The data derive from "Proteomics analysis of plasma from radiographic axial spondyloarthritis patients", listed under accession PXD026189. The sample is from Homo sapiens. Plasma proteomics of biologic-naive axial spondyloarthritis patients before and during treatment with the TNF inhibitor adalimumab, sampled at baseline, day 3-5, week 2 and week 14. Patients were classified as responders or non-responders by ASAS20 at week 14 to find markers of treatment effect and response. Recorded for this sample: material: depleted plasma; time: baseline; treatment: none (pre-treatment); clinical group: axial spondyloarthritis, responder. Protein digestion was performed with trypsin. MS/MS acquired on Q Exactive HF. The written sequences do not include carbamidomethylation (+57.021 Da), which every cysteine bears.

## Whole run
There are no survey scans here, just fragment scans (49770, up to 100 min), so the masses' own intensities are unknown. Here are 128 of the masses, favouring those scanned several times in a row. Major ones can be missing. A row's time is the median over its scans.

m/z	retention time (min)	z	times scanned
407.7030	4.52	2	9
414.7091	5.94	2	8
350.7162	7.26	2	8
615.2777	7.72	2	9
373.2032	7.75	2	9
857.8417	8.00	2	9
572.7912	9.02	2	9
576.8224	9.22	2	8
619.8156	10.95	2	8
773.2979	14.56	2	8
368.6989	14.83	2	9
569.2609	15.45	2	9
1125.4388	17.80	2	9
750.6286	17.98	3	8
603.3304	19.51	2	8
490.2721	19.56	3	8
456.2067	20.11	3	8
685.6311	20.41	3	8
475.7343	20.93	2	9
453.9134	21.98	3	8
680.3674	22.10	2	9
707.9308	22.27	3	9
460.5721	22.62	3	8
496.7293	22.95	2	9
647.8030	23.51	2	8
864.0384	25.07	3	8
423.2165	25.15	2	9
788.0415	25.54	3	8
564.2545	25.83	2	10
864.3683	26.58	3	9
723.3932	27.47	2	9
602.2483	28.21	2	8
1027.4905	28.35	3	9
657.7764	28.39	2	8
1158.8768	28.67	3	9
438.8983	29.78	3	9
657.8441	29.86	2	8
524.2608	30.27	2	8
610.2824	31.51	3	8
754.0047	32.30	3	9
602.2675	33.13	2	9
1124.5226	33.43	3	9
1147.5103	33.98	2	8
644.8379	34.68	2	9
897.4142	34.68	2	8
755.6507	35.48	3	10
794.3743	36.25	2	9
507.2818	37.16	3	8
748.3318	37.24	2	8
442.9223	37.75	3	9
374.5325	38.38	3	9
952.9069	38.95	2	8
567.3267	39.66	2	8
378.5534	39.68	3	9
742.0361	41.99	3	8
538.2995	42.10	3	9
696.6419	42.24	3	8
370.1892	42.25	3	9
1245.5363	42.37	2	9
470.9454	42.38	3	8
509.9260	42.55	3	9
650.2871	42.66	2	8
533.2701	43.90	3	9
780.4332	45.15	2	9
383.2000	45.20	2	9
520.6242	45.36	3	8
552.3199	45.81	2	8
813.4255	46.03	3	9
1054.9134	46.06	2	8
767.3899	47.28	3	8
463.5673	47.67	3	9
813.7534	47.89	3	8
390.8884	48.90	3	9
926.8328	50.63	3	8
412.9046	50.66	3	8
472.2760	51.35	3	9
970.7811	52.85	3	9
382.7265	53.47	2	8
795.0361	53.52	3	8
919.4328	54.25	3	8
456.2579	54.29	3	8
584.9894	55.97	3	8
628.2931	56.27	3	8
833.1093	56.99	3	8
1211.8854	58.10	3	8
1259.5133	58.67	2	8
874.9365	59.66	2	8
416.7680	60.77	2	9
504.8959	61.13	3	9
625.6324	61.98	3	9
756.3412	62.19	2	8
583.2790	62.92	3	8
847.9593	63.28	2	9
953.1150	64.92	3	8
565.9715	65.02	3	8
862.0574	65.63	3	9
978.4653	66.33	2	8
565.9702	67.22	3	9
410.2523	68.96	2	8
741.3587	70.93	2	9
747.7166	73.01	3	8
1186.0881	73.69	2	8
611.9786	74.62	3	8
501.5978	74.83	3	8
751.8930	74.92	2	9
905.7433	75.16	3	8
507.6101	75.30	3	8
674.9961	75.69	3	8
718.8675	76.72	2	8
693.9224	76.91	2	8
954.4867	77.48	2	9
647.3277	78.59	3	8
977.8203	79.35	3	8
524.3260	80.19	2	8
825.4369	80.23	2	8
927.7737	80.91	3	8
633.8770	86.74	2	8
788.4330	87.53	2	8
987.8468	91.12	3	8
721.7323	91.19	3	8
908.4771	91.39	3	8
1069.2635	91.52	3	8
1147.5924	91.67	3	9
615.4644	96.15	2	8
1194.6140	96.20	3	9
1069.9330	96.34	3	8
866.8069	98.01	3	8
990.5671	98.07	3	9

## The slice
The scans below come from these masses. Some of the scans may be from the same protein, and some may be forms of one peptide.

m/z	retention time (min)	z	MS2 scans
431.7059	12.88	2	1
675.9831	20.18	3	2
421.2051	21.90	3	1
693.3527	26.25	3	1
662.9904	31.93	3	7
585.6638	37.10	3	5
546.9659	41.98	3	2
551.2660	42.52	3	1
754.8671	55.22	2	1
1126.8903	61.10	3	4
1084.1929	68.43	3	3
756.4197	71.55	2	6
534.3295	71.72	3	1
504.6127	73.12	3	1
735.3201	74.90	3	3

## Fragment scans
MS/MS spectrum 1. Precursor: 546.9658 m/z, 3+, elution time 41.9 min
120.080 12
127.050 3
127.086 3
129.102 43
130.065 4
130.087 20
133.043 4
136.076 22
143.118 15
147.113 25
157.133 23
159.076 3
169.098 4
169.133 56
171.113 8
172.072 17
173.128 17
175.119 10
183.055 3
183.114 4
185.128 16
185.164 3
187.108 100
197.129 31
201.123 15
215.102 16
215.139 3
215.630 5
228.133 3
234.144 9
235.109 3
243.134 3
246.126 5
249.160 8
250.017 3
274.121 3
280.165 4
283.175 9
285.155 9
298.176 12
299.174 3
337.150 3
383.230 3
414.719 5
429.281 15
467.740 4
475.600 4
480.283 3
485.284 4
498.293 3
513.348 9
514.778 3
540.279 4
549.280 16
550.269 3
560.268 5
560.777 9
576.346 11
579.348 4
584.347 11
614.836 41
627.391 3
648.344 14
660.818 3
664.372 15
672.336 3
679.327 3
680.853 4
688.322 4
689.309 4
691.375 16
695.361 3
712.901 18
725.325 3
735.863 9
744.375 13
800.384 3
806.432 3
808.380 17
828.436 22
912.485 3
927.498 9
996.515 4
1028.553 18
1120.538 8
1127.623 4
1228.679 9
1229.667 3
Peak labels: 120.08 immonium F, 129.10 y1-H2O, 130.09 y1-NH3, 147.11 y1, 187.11 a2, 215.10 b2, 280.17 y5-NH3^2, 283.18 int PGK, 298.18 int PVT, 414.72 y7^2, 429.28 y4, 475.60 y13^3, 498.29 int PVTVT, 514.78 y9^2, 576.35 y5, 614.84 y11^2, 664.37 y12^2, 691.38 y6, 712.90 y13^2, 828.44 y7, 927.50 y8, 1028.55 y9, 1127.62 y10, 1228.68 y11
Ranked matches:
* DVPVTVTVHDFPGKK (confidence 0.99)
Protein: Complement C3 (C3, P01024)

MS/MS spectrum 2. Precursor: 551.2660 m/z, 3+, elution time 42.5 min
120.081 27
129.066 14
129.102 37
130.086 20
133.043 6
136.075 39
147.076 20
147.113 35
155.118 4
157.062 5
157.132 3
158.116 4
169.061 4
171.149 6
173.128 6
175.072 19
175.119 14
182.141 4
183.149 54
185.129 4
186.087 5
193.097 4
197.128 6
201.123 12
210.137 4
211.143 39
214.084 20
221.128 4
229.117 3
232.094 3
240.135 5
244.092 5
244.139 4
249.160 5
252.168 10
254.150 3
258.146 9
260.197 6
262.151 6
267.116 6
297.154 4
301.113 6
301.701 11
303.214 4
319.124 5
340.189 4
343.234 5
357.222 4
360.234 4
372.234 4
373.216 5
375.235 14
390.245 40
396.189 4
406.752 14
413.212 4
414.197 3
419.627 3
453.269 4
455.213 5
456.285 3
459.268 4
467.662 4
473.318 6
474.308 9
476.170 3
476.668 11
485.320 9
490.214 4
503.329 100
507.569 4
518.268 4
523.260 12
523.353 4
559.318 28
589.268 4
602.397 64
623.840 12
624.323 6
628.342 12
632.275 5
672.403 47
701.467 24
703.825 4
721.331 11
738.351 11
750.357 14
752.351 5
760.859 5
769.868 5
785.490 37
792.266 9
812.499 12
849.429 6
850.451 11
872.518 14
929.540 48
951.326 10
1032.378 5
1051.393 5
Peak labels: 129.10 y1-H2O, 130.09 y1-NH3, 147.11 y1, 183.15 a2, 211.14 b2, 252.17 y4^2, 301.70 y5^2, 303.21 y2, 340.19 int PIE, 357.22 int LSR, 372.23 y3-H2O, 373.22 y3-NH3, 390.25 y3, 406.75 y7-H2O^2, 453.27 b4, 485.32 y4-H2O, 503.33 y4, 602.40 y5, 701.47 y6, 721.33 y13^2, 812.50 y7-H2O, 951.33 b9, 1032.38 b10-H2O
Ranked matches:
* IPIEDGSGEVVLSRK with an iron(III) ion in place of three protons (+52.911 Da) (unlocalised) (confidence 0.90)
Protein: Complement C3 (C3, P01024)

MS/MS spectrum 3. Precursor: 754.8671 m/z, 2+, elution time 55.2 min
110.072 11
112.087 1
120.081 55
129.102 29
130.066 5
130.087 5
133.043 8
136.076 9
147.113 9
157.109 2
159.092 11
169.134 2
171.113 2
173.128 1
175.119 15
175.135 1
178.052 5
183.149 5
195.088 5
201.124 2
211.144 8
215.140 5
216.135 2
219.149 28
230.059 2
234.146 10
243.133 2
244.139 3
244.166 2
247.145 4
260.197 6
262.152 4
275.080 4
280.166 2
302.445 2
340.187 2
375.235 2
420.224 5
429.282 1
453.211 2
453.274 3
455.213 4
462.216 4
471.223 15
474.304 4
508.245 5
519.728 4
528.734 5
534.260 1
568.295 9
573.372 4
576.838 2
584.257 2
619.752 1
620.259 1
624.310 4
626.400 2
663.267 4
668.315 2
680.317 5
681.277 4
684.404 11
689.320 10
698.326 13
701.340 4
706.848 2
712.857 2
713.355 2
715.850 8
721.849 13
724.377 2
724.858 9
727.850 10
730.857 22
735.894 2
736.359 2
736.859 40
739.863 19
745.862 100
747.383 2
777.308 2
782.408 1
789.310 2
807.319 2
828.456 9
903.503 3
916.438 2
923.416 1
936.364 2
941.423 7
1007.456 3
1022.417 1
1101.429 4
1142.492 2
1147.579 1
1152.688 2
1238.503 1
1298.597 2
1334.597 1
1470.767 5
Peak labels: nothing assigned
Ranked matches: none found

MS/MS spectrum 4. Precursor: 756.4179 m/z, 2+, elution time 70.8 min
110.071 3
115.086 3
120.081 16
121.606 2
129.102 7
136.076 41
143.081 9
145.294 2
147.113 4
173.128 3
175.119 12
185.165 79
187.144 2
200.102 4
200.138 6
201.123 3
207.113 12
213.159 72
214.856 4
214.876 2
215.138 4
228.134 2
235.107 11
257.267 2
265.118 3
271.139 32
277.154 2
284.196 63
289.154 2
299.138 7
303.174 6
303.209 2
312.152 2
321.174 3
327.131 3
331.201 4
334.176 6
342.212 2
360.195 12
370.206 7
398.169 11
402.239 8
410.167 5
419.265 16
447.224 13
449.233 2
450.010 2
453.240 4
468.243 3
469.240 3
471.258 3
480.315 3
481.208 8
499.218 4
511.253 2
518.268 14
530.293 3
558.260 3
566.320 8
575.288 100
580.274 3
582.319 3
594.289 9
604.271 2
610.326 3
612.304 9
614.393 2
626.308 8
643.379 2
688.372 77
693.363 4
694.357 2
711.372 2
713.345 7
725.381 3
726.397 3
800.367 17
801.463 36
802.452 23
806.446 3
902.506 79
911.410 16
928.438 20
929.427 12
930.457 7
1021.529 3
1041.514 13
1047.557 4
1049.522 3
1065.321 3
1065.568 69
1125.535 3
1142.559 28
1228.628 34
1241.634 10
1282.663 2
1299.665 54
Peak labels: 136.08 immonium Y, 175.12 y1, 185.17 a2, 187.14 int TL-CO, 207.11 int AY-CO, 213.16 b2, 215.14 int TL, 235.11 int AY, 265.12 int YT, 284.20 b3, 299.14 int YY-CO, 303.17 y2, 327.13 int YY, 334.18 int VAY, 360.20 y3, 398.17 int AYY, 447.22 y4, 499.22 int AYYT, 518.27 y5, 558.26 y6-NH3, 575.29 y6, 610.33 b5, 688.37 y7, 693.36 b6-H2O, 711.37 b6, 801.46 y8, 806.45 b7-H2O, 902.51 y9, 1047.56 y10-H2O, 1065.57 y10, 1228.63 y11, 1299.67 y12
Ranked matches:
* LVAYYTLIGASGQR (confidence 0.99)
Protein: Complement C3 (C3, P01024)

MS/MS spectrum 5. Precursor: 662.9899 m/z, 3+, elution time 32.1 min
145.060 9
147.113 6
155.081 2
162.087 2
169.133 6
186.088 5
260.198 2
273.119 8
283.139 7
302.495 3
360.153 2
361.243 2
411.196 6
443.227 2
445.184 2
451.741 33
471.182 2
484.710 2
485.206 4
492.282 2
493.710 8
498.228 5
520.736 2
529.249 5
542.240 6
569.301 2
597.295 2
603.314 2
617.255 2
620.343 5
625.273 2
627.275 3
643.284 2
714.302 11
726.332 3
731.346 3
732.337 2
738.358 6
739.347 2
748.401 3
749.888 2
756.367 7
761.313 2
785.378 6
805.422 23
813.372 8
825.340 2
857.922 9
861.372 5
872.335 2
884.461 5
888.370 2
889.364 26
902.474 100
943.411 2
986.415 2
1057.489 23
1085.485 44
Peak labels: 145.06 b2, 147.11 y1, 155.08 int PG, 186.09 int GQ, 260.20 y2, 273.12 b3, 283.14 int PGQ, 360.15 b4, 361.24 y3, 411.20 int PGQQ, 443.23 y8-NH3^2, 445.18 b8^2, 451.74 y8^2, 471.18 b5-H2O, 484.71 b9-H2O^2, 492.28 y4, 493.71 b9^2, 498.23 int DRQ(+0.98)P, 542.24 int PGQQM, 603.31 y5-NH3, 620.34 y5, 643.28 int PGQQMT, 748.40 y6, 749.89 y13^2, 805.42 y7, 857.92 y15^2, 861.37 a8, 872.34 b8-NH3, 884.46 y8-H2O, 889.36 b8, 902.47 y8, 986.42 b9, 1057.49 a10, 1085.49 b10
Ranked matches:
* SGQSEDRQ(+0.98)PVPGQQMTLK (confidence 0.90)
Protein: Complement C3 (C3, P01024)

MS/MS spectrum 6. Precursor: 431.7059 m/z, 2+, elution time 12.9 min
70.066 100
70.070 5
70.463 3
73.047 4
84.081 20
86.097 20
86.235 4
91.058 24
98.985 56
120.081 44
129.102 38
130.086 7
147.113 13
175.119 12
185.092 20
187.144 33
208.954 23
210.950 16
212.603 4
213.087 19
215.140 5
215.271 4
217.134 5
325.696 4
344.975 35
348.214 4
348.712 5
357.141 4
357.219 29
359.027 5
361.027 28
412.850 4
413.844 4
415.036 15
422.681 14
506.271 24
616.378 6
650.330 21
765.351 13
Peak labels: 70.07 immonium P, 175.12 y1, 185.09 a2, 213.09 b2, 357.14 b4, 506.27 y4, 650.33 y6, 765.35 y7
Ranked matches:
* PDGSPAYR (confidence 0.95)
Protein: Complement C3 (C3, P01024)

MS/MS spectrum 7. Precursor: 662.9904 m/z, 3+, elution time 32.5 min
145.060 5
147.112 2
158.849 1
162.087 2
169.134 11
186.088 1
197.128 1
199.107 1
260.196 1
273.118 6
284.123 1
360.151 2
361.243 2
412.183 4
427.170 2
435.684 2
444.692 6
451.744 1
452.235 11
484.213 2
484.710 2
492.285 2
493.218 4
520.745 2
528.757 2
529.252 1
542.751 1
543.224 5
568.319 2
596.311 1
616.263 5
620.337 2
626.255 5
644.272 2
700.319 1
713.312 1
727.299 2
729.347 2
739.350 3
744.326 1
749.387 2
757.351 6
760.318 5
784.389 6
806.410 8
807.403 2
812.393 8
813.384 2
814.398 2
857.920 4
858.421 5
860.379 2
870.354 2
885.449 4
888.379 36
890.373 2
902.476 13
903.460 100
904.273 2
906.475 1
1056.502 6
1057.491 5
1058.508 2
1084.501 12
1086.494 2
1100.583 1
The same precursor as scan 5 and at about the same time. A modification may sit on another residue here, which would move the fragments between the two sites. Shared peaks include scan 5's b3, b4, y1, y2, y3, y4, y5 and y15^2.
Peak labels: 145.06 b2, 147.11 y1, 169.13 int PV-CO, 186.09 int GQ, 197.13 int PV, 260.20 y2, 273.12 b3, 284.12 int PGQ(+0.98), 360.15 b4, 361.24 y3, 412.18 int PGQ(+0.98)Q, 435.68 b8-H2O^2, 444.69 b8^2, 452.24 y8^2, 484.21 b9-H2O^2, 484.71 b9-NH3^2, 492.29 y4, 493.22 b9^2, 542.75 b10^2, 543.22 int PGQ(+0.98)QM, 620.34 y5, 644.27 int PGQ(+0.98)QMT, 749.39 y6, 760.32 b7, 806.41 y7, 814.40 y14^2, 857.92 y15^2, 858.42 y15^2 13C, 860.38 a8, 870.35 b8-H2O, 885.45 y8-H2O, 888.38 b8, 903.46 y8, 1056.50 a10, 1084.50 b10
Ranked matches:
* SGQSEDRQPVPGQ(+0.98)QMTLK (confidence 0.85)
* SGQSEDRQPVPGQQ(+0.98)MTLK (confidence 0.10)
Positional isomers that this scan does not fully resolve.
Protein: Complement C3 (C3, P01024)

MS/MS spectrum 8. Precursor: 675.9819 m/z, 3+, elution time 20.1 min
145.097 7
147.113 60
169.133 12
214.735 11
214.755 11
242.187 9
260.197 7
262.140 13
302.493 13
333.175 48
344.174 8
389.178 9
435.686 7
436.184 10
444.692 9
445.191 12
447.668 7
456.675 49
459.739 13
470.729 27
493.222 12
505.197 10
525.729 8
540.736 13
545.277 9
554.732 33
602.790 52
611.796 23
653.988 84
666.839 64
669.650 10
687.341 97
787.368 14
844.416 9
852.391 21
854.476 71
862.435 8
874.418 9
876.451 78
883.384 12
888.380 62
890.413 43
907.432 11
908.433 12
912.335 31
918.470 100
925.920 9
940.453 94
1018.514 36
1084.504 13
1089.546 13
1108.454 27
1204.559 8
Peak labels: 147.11 y1, 242.19 y2-H2O, 260.20 y2, 447.67 b8-H2O^2, 456.68 b8^2, 459.74 y8^2, 505.20 b9^2, 554.73 b10^2, 854.48 y8-CH4SO, 912.34 b8, 918.47 y8, 1108.45 b10
Ranked matches:
* SGQSEDRQPVPGQQM(+15.99)TLK + an aluminium ion in place of three protons (+23.958 Da) (site open) (confidence 0.30)
* SGQSEDRQPVP(+15.99)GQQMTLK and an aluminium ion in place of three protons (+23.958 Da), position not fixed by the fragments (confidence 0.10)
Positional isomers that this scan does not fully resolve.
Protein: Complement C3 (C3, P01024), if the peptide is right

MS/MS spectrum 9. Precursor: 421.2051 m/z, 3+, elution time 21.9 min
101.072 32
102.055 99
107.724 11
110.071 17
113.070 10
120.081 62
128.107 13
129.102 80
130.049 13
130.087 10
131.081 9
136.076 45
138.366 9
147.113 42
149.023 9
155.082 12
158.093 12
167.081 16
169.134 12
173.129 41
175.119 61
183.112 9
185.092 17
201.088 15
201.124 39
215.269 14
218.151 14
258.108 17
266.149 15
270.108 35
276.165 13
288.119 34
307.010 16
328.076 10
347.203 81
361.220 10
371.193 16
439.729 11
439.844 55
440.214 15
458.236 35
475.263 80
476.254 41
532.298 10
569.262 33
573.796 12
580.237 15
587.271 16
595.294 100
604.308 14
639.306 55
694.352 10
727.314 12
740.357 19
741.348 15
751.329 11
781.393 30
Peak labels: 101.07 a1, 102.06 immonium E, 158.09 y1-NH3, 175.12 y1, 258.11 b2, 270.11 int SEA-H2O, 276.17 y2, 288.12 int SEA, 347.20 y3, 371.19 b3, 440.21 b4-H2O, 458.24 y4-NH3, 475.26 y4, 569.26 b5-H2O, 587.27 b5, 604.31 y5
Ranked matches:
* QELSEAEQATR (confidence 0.99)
Protein: Complement C3 (C3, P01024)

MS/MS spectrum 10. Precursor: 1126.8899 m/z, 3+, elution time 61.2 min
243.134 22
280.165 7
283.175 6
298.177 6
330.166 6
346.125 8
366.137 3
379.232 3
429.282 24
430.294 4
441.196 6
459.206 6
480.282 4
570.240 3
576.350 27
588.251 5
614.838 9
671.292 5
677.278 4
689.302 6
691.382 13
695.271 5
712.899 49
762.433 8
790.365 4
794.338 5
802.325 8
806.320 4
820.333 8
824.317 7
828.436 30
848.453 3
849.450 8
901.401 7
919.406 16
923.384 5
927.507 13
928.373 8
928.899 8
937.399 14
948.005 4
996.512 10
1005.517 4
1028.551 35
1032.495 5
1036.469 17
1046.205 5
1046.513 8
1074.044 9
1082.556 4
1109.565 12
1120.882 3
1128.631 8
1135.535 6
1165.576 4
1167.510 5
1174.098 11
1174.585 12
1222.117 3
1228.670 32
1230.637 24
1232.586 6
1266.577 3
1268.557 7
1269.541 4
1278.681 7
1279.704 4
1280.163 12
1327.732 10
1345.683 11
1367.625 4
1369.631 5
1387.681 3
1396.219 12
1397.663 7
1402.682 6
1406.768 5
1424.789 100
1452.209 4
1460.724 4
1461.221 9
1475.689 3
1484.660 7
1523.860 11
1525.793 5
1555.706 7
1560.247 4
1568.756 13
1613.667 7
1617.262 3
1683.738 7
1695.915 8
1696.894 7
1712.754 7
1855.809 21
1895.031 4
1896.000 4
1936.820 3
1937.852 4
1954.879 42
Relative to scan 1, this peptide measures about 1739.77 Da heavier. Recurring here: scan 1's y5, y6, y7, y8, y9, y11, y11^2 and y13^2. Shifted by that mass: that scan's b2 to 1954.88 (b18 here).
Peak labels: 243.13 b2, 280.17 y5-NH3^2, 283.18 int PGK, 298.18 int PVT, 330.17 b3, 346.13 int ESE, 429.28 y4, 441.20 b4-H2O, 459.21 b4, 570.24 b5-H2O, 576.35 y5, 588.25 b5, 614.84 y11^2, 671.29 b6-H2O, 689.30 b6, 691.38 y6, 712.90 y13^2, 762.43 y14^2, 802.33 b7-H2O, 820.33 b7, 828.44 y7, 848.45 y16^2, 901.40 b8-H2O, 919.41 b8, 927.51 y8, 948.01 y18^2, 996.51 y19-H2O^2, 1005.52 y19^2, 1028.55 y9, 1032.50 b9, 1074.04 y20^2, 1109.57 y21^2, 1120.88 p-H2O^3, 1165.58 y22-NH3^2, 1174.10 y22^2, 1222.12 y23-NH3^2, 1228.67 y11, 1230.64 y23^2, 1232.59 b11, 1280.16 y24^2, 1327.73 y12, 1345.68 y25^2, 1369.63 b12, 1387.68 y26-NH3^2, 1396.22 y26^2, 1406.77 y13-H2O, 1424.79 y13, 1452.21 y27-NH3^2, 1460.72 y27^2, 1461.22 y27^2 13C, 1475.69 b27^2, 1484.66 b13, 1523.86 y14, 1555.71 b14, 1560.25 y29-NH3^2, 1568.76 y29^2, 1683.74 b15, 1695.92 y16, 1855.81 b17, 1937.85 b18-NH3, 1954.88 b18
Ranked matches:
* LESEETMVLEAHDAQGDVPVTVTVHDFPGKK (confidence 0.99)
Protein: Complement C3 (C3, P01024)

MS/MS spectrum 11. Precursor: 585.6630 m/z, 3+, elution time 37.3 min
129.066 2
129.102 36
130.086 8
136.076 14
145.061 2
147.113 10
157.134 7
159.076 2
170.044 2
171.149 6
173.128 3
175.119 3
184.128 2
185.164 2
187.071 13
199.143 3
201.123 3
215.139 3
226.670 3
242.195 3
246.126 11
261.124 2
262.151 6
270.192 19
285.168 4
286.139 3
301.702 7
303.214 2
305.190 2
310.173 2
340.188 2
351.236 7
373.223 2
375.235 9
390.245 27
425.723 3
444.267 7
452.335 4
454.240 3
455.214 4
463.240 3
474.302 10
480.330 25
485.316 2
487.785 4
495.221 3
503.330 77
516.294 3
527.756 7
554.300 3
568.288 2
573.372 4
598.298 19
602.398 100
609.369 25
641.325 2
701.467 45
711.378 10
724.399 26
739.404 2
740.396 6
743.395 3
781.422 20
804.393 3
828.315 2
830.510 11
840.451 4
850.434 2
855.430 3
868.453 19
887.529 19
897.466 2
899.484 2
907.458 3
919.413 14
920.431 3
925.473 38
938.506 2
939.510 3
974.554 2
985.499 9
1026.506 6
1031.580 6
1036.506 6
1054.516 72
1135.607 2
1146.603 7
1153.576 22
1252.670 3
Relative to scan 2, the neutral mass is about 103.19 Da heavier. Recurring here: that scan's y1, y2, y3, y4, y5, y5^2 and y6. Moved by the same mass: that scan's b9 to 1054.52 (b10 here).
Peak labels: 129.10 y1-H2O, 130.09 y1-NH3, 145.06 int GS, 147.11 y1, 159.08 int GE-CO, 171.15 int VV-CO, 173.13 int LS-CO, 175.12 b3-H2O^2, 184.13 b3^2, 187.07 int GE, 199.14 int VV, 201.12 int LS, 242.20 a2, 270.19 b2, 286.14 int GEV, 301.70 y5^2, 303.21 y2, 305.19 b5^2, 340.19 int PIE, 351.24 y6^2, 373.22 y3-NH3, 390.25 y3, 425.72 b8-H2O^2, 444.27 y8^2, 452.34 a4, 454.24 b9-H2O^2, 455.21 int PIED, 463.24 b9^2, 480.33 b4, 485.32 y4-H2O, 487.79 y9^2, 503.33 y4, 516.29 y10^2, 527.76 b10^2, 568.29 b11-H2O^2, 602.40 y5, 609.37 b5, 701.47 y6, 724.40 b6, 743.40 y14^2, 781.42 b7, 830.51 y7, 840.45 a8, 850.43 b8-H2O, 868.45 b8, 887.53 y8, 907.46 b9-H2O, 925.47 b9, 974.55 y9, 1031.58 y10, 1036.51 b10-H2O, 1054.52 b10, 1146.60 y11, 1153.58 b11
Ranked matches:
* RIPIEDGSGEVVLSRK (confidence 0.99)
Protein: Complement C3 (C3, P01024)

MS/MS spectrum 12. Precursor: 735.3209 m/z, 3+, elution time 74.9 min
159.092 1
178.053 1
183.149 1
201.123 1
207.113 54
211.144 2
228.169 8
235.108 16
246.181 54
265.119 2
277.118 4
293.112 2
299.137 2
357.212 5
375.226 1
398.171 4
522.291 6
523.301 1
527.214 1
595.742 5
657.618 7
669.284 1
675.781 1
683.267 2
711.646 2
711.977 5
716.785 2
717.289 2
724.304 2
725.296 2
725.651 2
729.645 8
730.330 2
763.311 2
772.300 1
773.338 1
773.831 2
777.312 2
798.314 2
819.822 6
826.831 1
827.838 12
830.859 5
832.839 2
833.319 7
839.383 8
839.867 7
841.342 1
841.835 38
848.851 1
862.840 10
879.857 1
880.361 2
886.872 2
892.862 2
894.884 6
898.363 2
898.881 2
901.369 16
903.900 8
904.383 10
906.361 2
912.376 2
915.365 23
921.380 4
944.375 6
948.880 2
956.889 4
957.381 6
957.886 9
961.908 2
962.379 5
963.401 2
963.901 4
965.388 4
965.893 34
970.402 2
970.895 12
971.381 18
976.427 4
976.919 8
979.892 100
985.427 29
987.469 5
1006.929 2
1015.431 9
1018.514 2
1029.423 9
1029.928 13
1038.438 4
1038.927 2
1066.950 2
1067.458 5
Peak labels: nothing assigned
Ranked matches: no peptide assigned

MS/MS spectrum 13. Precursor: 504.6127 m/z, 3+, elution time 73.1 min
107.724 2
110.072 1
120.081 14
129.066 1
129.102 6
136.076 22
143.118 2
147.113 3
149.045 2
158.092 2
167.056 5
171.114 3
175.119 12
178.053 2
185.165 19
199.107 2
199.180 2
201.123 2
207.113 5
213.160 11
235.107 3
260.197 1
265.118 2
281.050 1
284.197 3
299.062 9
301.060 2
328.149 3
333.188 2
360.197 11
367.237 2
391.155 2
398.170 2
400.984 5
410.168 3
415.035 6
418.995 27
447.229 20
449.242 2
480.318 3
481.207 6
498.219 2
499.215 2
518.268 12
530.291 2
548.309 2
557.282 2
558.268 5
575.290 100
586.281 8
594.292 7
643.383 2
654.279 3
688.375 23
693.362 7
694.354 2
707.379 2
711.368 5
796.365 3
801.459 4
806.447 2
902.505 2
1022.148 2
Same neutral mass as scan 4, in a different charge state, but 2 min later. The peaks in common include scan 4's y1, y3, y4, y5, y6, y7, y8 and y9.
Peak labels: 129.07 int GA, 136.08 immonium Y, 143.12 int VA-CO, 158.09 y1-NH3, 171.11 int VA, 175.12 y1, 185.17 a2, 207.11 int AY-CO, 213.16 b2, 235.11 int AY, 265.12 int YT, 284.20 b3, 360.20 y3, 398.17 int AYY, 447.23 y4, 499.22 int AYYT, 518.27 y5, 557.28 y6-H2O, 558.27 y6-NH3, 575.29 y6, 688.38 y7, 693.36 b6-H2O, 711.37 b6, 801.46 y8, 806.45 b7-H2O, 902.51 y9
Ranked matches:
* LVAYYTLIGASGQR (confidence 0.99)
Protein: Complement C3 (C3, P01024)

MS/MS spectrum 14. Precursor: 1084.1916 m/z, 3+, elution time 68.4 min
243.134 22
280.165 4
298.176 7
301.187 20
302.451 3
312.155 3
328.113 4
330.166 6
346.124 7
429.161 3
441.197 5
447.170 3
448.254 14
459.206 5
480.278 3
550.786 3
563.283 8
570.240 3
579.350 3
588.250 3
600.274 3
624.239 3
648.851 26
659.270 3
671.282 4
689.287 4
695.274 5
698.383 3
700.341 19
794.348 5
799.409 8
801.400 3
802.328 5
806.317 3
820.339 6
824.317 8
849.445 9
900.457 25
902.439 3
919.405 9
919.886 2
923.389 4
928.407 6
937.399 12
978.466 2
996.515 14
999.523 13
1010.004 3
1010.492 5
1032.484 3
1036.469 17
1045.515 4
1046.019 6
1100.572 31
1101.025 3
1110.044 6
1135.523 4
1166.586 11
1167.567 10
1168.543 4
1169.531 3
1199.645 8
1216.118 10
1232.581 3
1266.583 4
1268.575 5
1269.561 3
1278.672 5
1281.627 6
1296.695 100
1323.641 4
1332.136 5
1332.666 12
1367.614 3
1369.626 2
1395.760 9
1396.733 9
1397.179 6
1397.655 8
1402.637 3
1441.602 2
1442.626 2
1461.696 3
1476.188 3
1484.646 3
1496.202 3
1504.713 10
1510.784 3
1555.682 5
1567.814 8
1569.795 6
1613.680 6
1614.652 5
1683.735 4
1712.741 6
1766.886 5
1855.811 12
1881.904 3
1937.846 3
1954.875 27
Against scan 10, this peptide measures about 128.09 Da lighter. Shared peaks include scan 10's b9, b11, b12, b13, b14, b15, b17 and b18. Moved by the same mass: that scan's y4 to 301.19 (y3 here), y5 to 448.25 (y4 here), y6 to 563.28 (y5 here), y7 to 700.34 (y6 here), y8 to 799.41 (y7 here).
Peak labels: 243.13 b2, 280.17 int PVT-H2O, 298.18 int PVT, 301.19 y3, 312.16 b3-H2O, 328.11 int ESE-H2O, 330.17 b3, 346.12 int ESE, 441.20 b4-H2O, 447.17 int SEET, 448.25 y4, 459.21 b4, 550.79 y10^2, 563.28 y5, 570.24 b5-H2O, 588.25 b5, 648.85 y12^2, 671.28 b6-H2O, 689.29 b6, 698.38 y13^2, 700.34 y6, 799.41 y7, 802.33 b7-H2O, 820.34 b7, 900.46 y8, 919.41 b8, 919.89 b17-NH3^2, 928.41 b17^2, 999.52 y9, 1010.00 y19^2, 1032.48 b9, 1045.52 y20^2, 1046.02 y20^2 13C, 1100.57 y10, 1101.03 y21-H2O^2, 1110.04 y21^2, 1166.59 y22^2, 1199.65 y11, 1216.12 y23^2, 1232.58 b11, 1278.67 y12-H2O, 1281.63 y24^2, 1296.70 y12, 1323.64 y25-NH3^2, 1332.14 y25^2, 1369.63 b12, 1395.76 y13, 1484.65 b13, 1496.20 y28-NH3^2, 1504.71 y28^2, 1510.78 y14, 1555.68 b14, 1567.81 y15, 1683.74 b15, 1766.89 y17, 1855.81 b17, 1881.90 y18, 1937.85 b18-NH3, 1954.88 b18
Ranked matches:
* LESEETMVLEAHDAQGDVPVTVTVHDFPGK (confidence 0.99)
Protein: Complement C3 (C3, P01024)

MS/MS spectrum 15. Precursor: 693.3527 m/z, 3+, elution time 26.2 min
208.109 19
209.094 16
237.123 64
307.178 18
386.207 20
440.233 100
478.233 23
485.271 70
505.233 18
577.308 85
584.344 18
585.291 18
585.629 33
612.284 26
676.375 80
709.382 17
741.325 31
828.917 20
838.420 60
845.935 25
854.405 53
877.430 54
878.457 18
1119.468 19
Peak labels: 208.11 b2-H2O, 209.09 b2-NH3, 307.18 b3-H2O, 440.23 y4, 585.29 y16^3, 585.63 y16^3 13C, 612.28 y6, 741.33 y7, 828.92 y15^2, 854.41 y8, 877.43 y16^2
Ranked matches:
* QPVPGQQM(+15.99)TLKIEGDHGAR (confidence 0.90)
Protein: Complement C3 (C3, P01024)

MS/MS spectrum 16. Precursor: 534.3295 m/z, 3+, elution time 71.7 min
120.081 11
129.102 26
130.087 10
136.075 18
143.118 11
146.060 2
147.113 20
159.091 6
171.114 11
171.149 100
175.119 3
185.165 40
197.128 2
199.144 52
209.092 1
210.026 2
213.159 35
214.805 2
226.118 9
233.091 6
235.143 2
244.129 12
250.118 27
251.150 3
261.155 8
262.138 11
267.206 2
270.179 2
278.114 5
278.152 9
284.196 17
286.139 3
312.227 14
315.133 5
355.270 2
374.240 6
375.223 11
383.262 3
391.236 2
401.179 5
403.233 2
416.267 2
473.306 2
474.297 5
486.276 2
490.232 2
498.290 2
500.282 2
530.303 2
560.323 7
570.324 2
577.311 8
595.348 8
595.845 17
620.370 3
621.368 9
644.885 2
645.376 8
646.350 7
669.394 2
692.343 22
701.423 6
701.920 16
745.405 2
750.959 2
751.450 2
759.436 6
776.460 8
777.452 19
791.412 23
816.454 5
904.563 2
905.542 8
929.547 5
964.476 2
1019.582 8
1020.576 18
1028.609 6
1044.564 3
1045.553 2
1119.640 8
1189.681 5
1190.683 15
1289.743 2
Peak labels: 120.08 immonium F, 129.10 y1-H2O, 130.09 y1-NH3, 143.12 int VA-CO, 147.11 y1, 171.11 int VA, 171.15 a2, 185.17 int VL-CO, 199.14 b2, 213.16 int VL, 244.13 y2-H2O, 262.14 y2, 270.18 int VAV, 284.20 int LVA, 286.14 int AVD, 312.23 b3, 375.22 y3, 383.26 int VLVA, 403.23 int GVFV, 474.30 y4, 560.32 y10^2, 595.85 y11^2, 621.37 y5, 645.38 y12^2, 701.92 y13^2, 751.45 y14^2, 777.45 y7, 905.54 y8, 1020.58 y9, 1119.64 y10, 1190.68 y11, 1289.74 y12
Ranked matches:
* VVLVAVDKGVFVLN(+0.98)K (confidence 0.90)
Protein: Complement C3 (C3, P01024)

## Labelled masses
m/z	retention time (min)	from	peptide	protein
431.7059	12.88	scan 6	PDGSPAYR	C3
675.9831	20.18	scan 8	SGQSEDRQPVPGQQM(+15.99)TLK and an aluminium ion in place of three protons (+23.958 Da), position not fixed by the fragments (only a guess)	C3, if the peptide is right
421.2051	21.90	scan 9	QELSEAEQATR	C3
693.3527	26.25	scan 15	QPVPGQQM(+15.99)TLKIEGDHGAR	C3
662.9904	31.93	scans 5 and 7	SGQSEDRQ(+0.98)PVPGQQMTLK	C3
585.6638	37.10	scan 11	RIPIEDGSGEVVLSRK	C3
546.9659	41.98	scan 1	DVPVTVTVHDFPGKK	C3
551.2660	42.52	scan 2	IPIEDGSGEVVLSRK and an iron(III) ion in place of three protons (+52.911 Da), position not fixed by the fragments	C3
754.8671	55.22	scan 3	unknown	-
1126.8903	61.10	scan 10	LESEETMVLEAHDAQGDVPVTVTVHDFPGKK	C3
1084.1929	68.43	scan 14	LESEETMVLEAHDAQGDVPVTVTVHDFPGK	C3
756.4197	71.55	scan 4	LVAYYTLIGASGQR	C3
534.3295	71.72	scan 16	VVLVAVDKGVFVLN(+0.98)K	C3
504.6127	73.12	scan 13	LVAYYTLIGASGQR	C3
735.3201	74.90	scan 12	unknown	-

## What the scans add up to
- Scans 1, 2, 4, 5, 6, 7, 9, 10, 11, 13, 14, 15 and 16: 11 peptides of Complement C3 (C3, P01024). These scans cover residues 36-66, 290-305, 379-386, 429-439, 531-544 and 567-607 of its 1663 residues. Scan 8 may belong here too.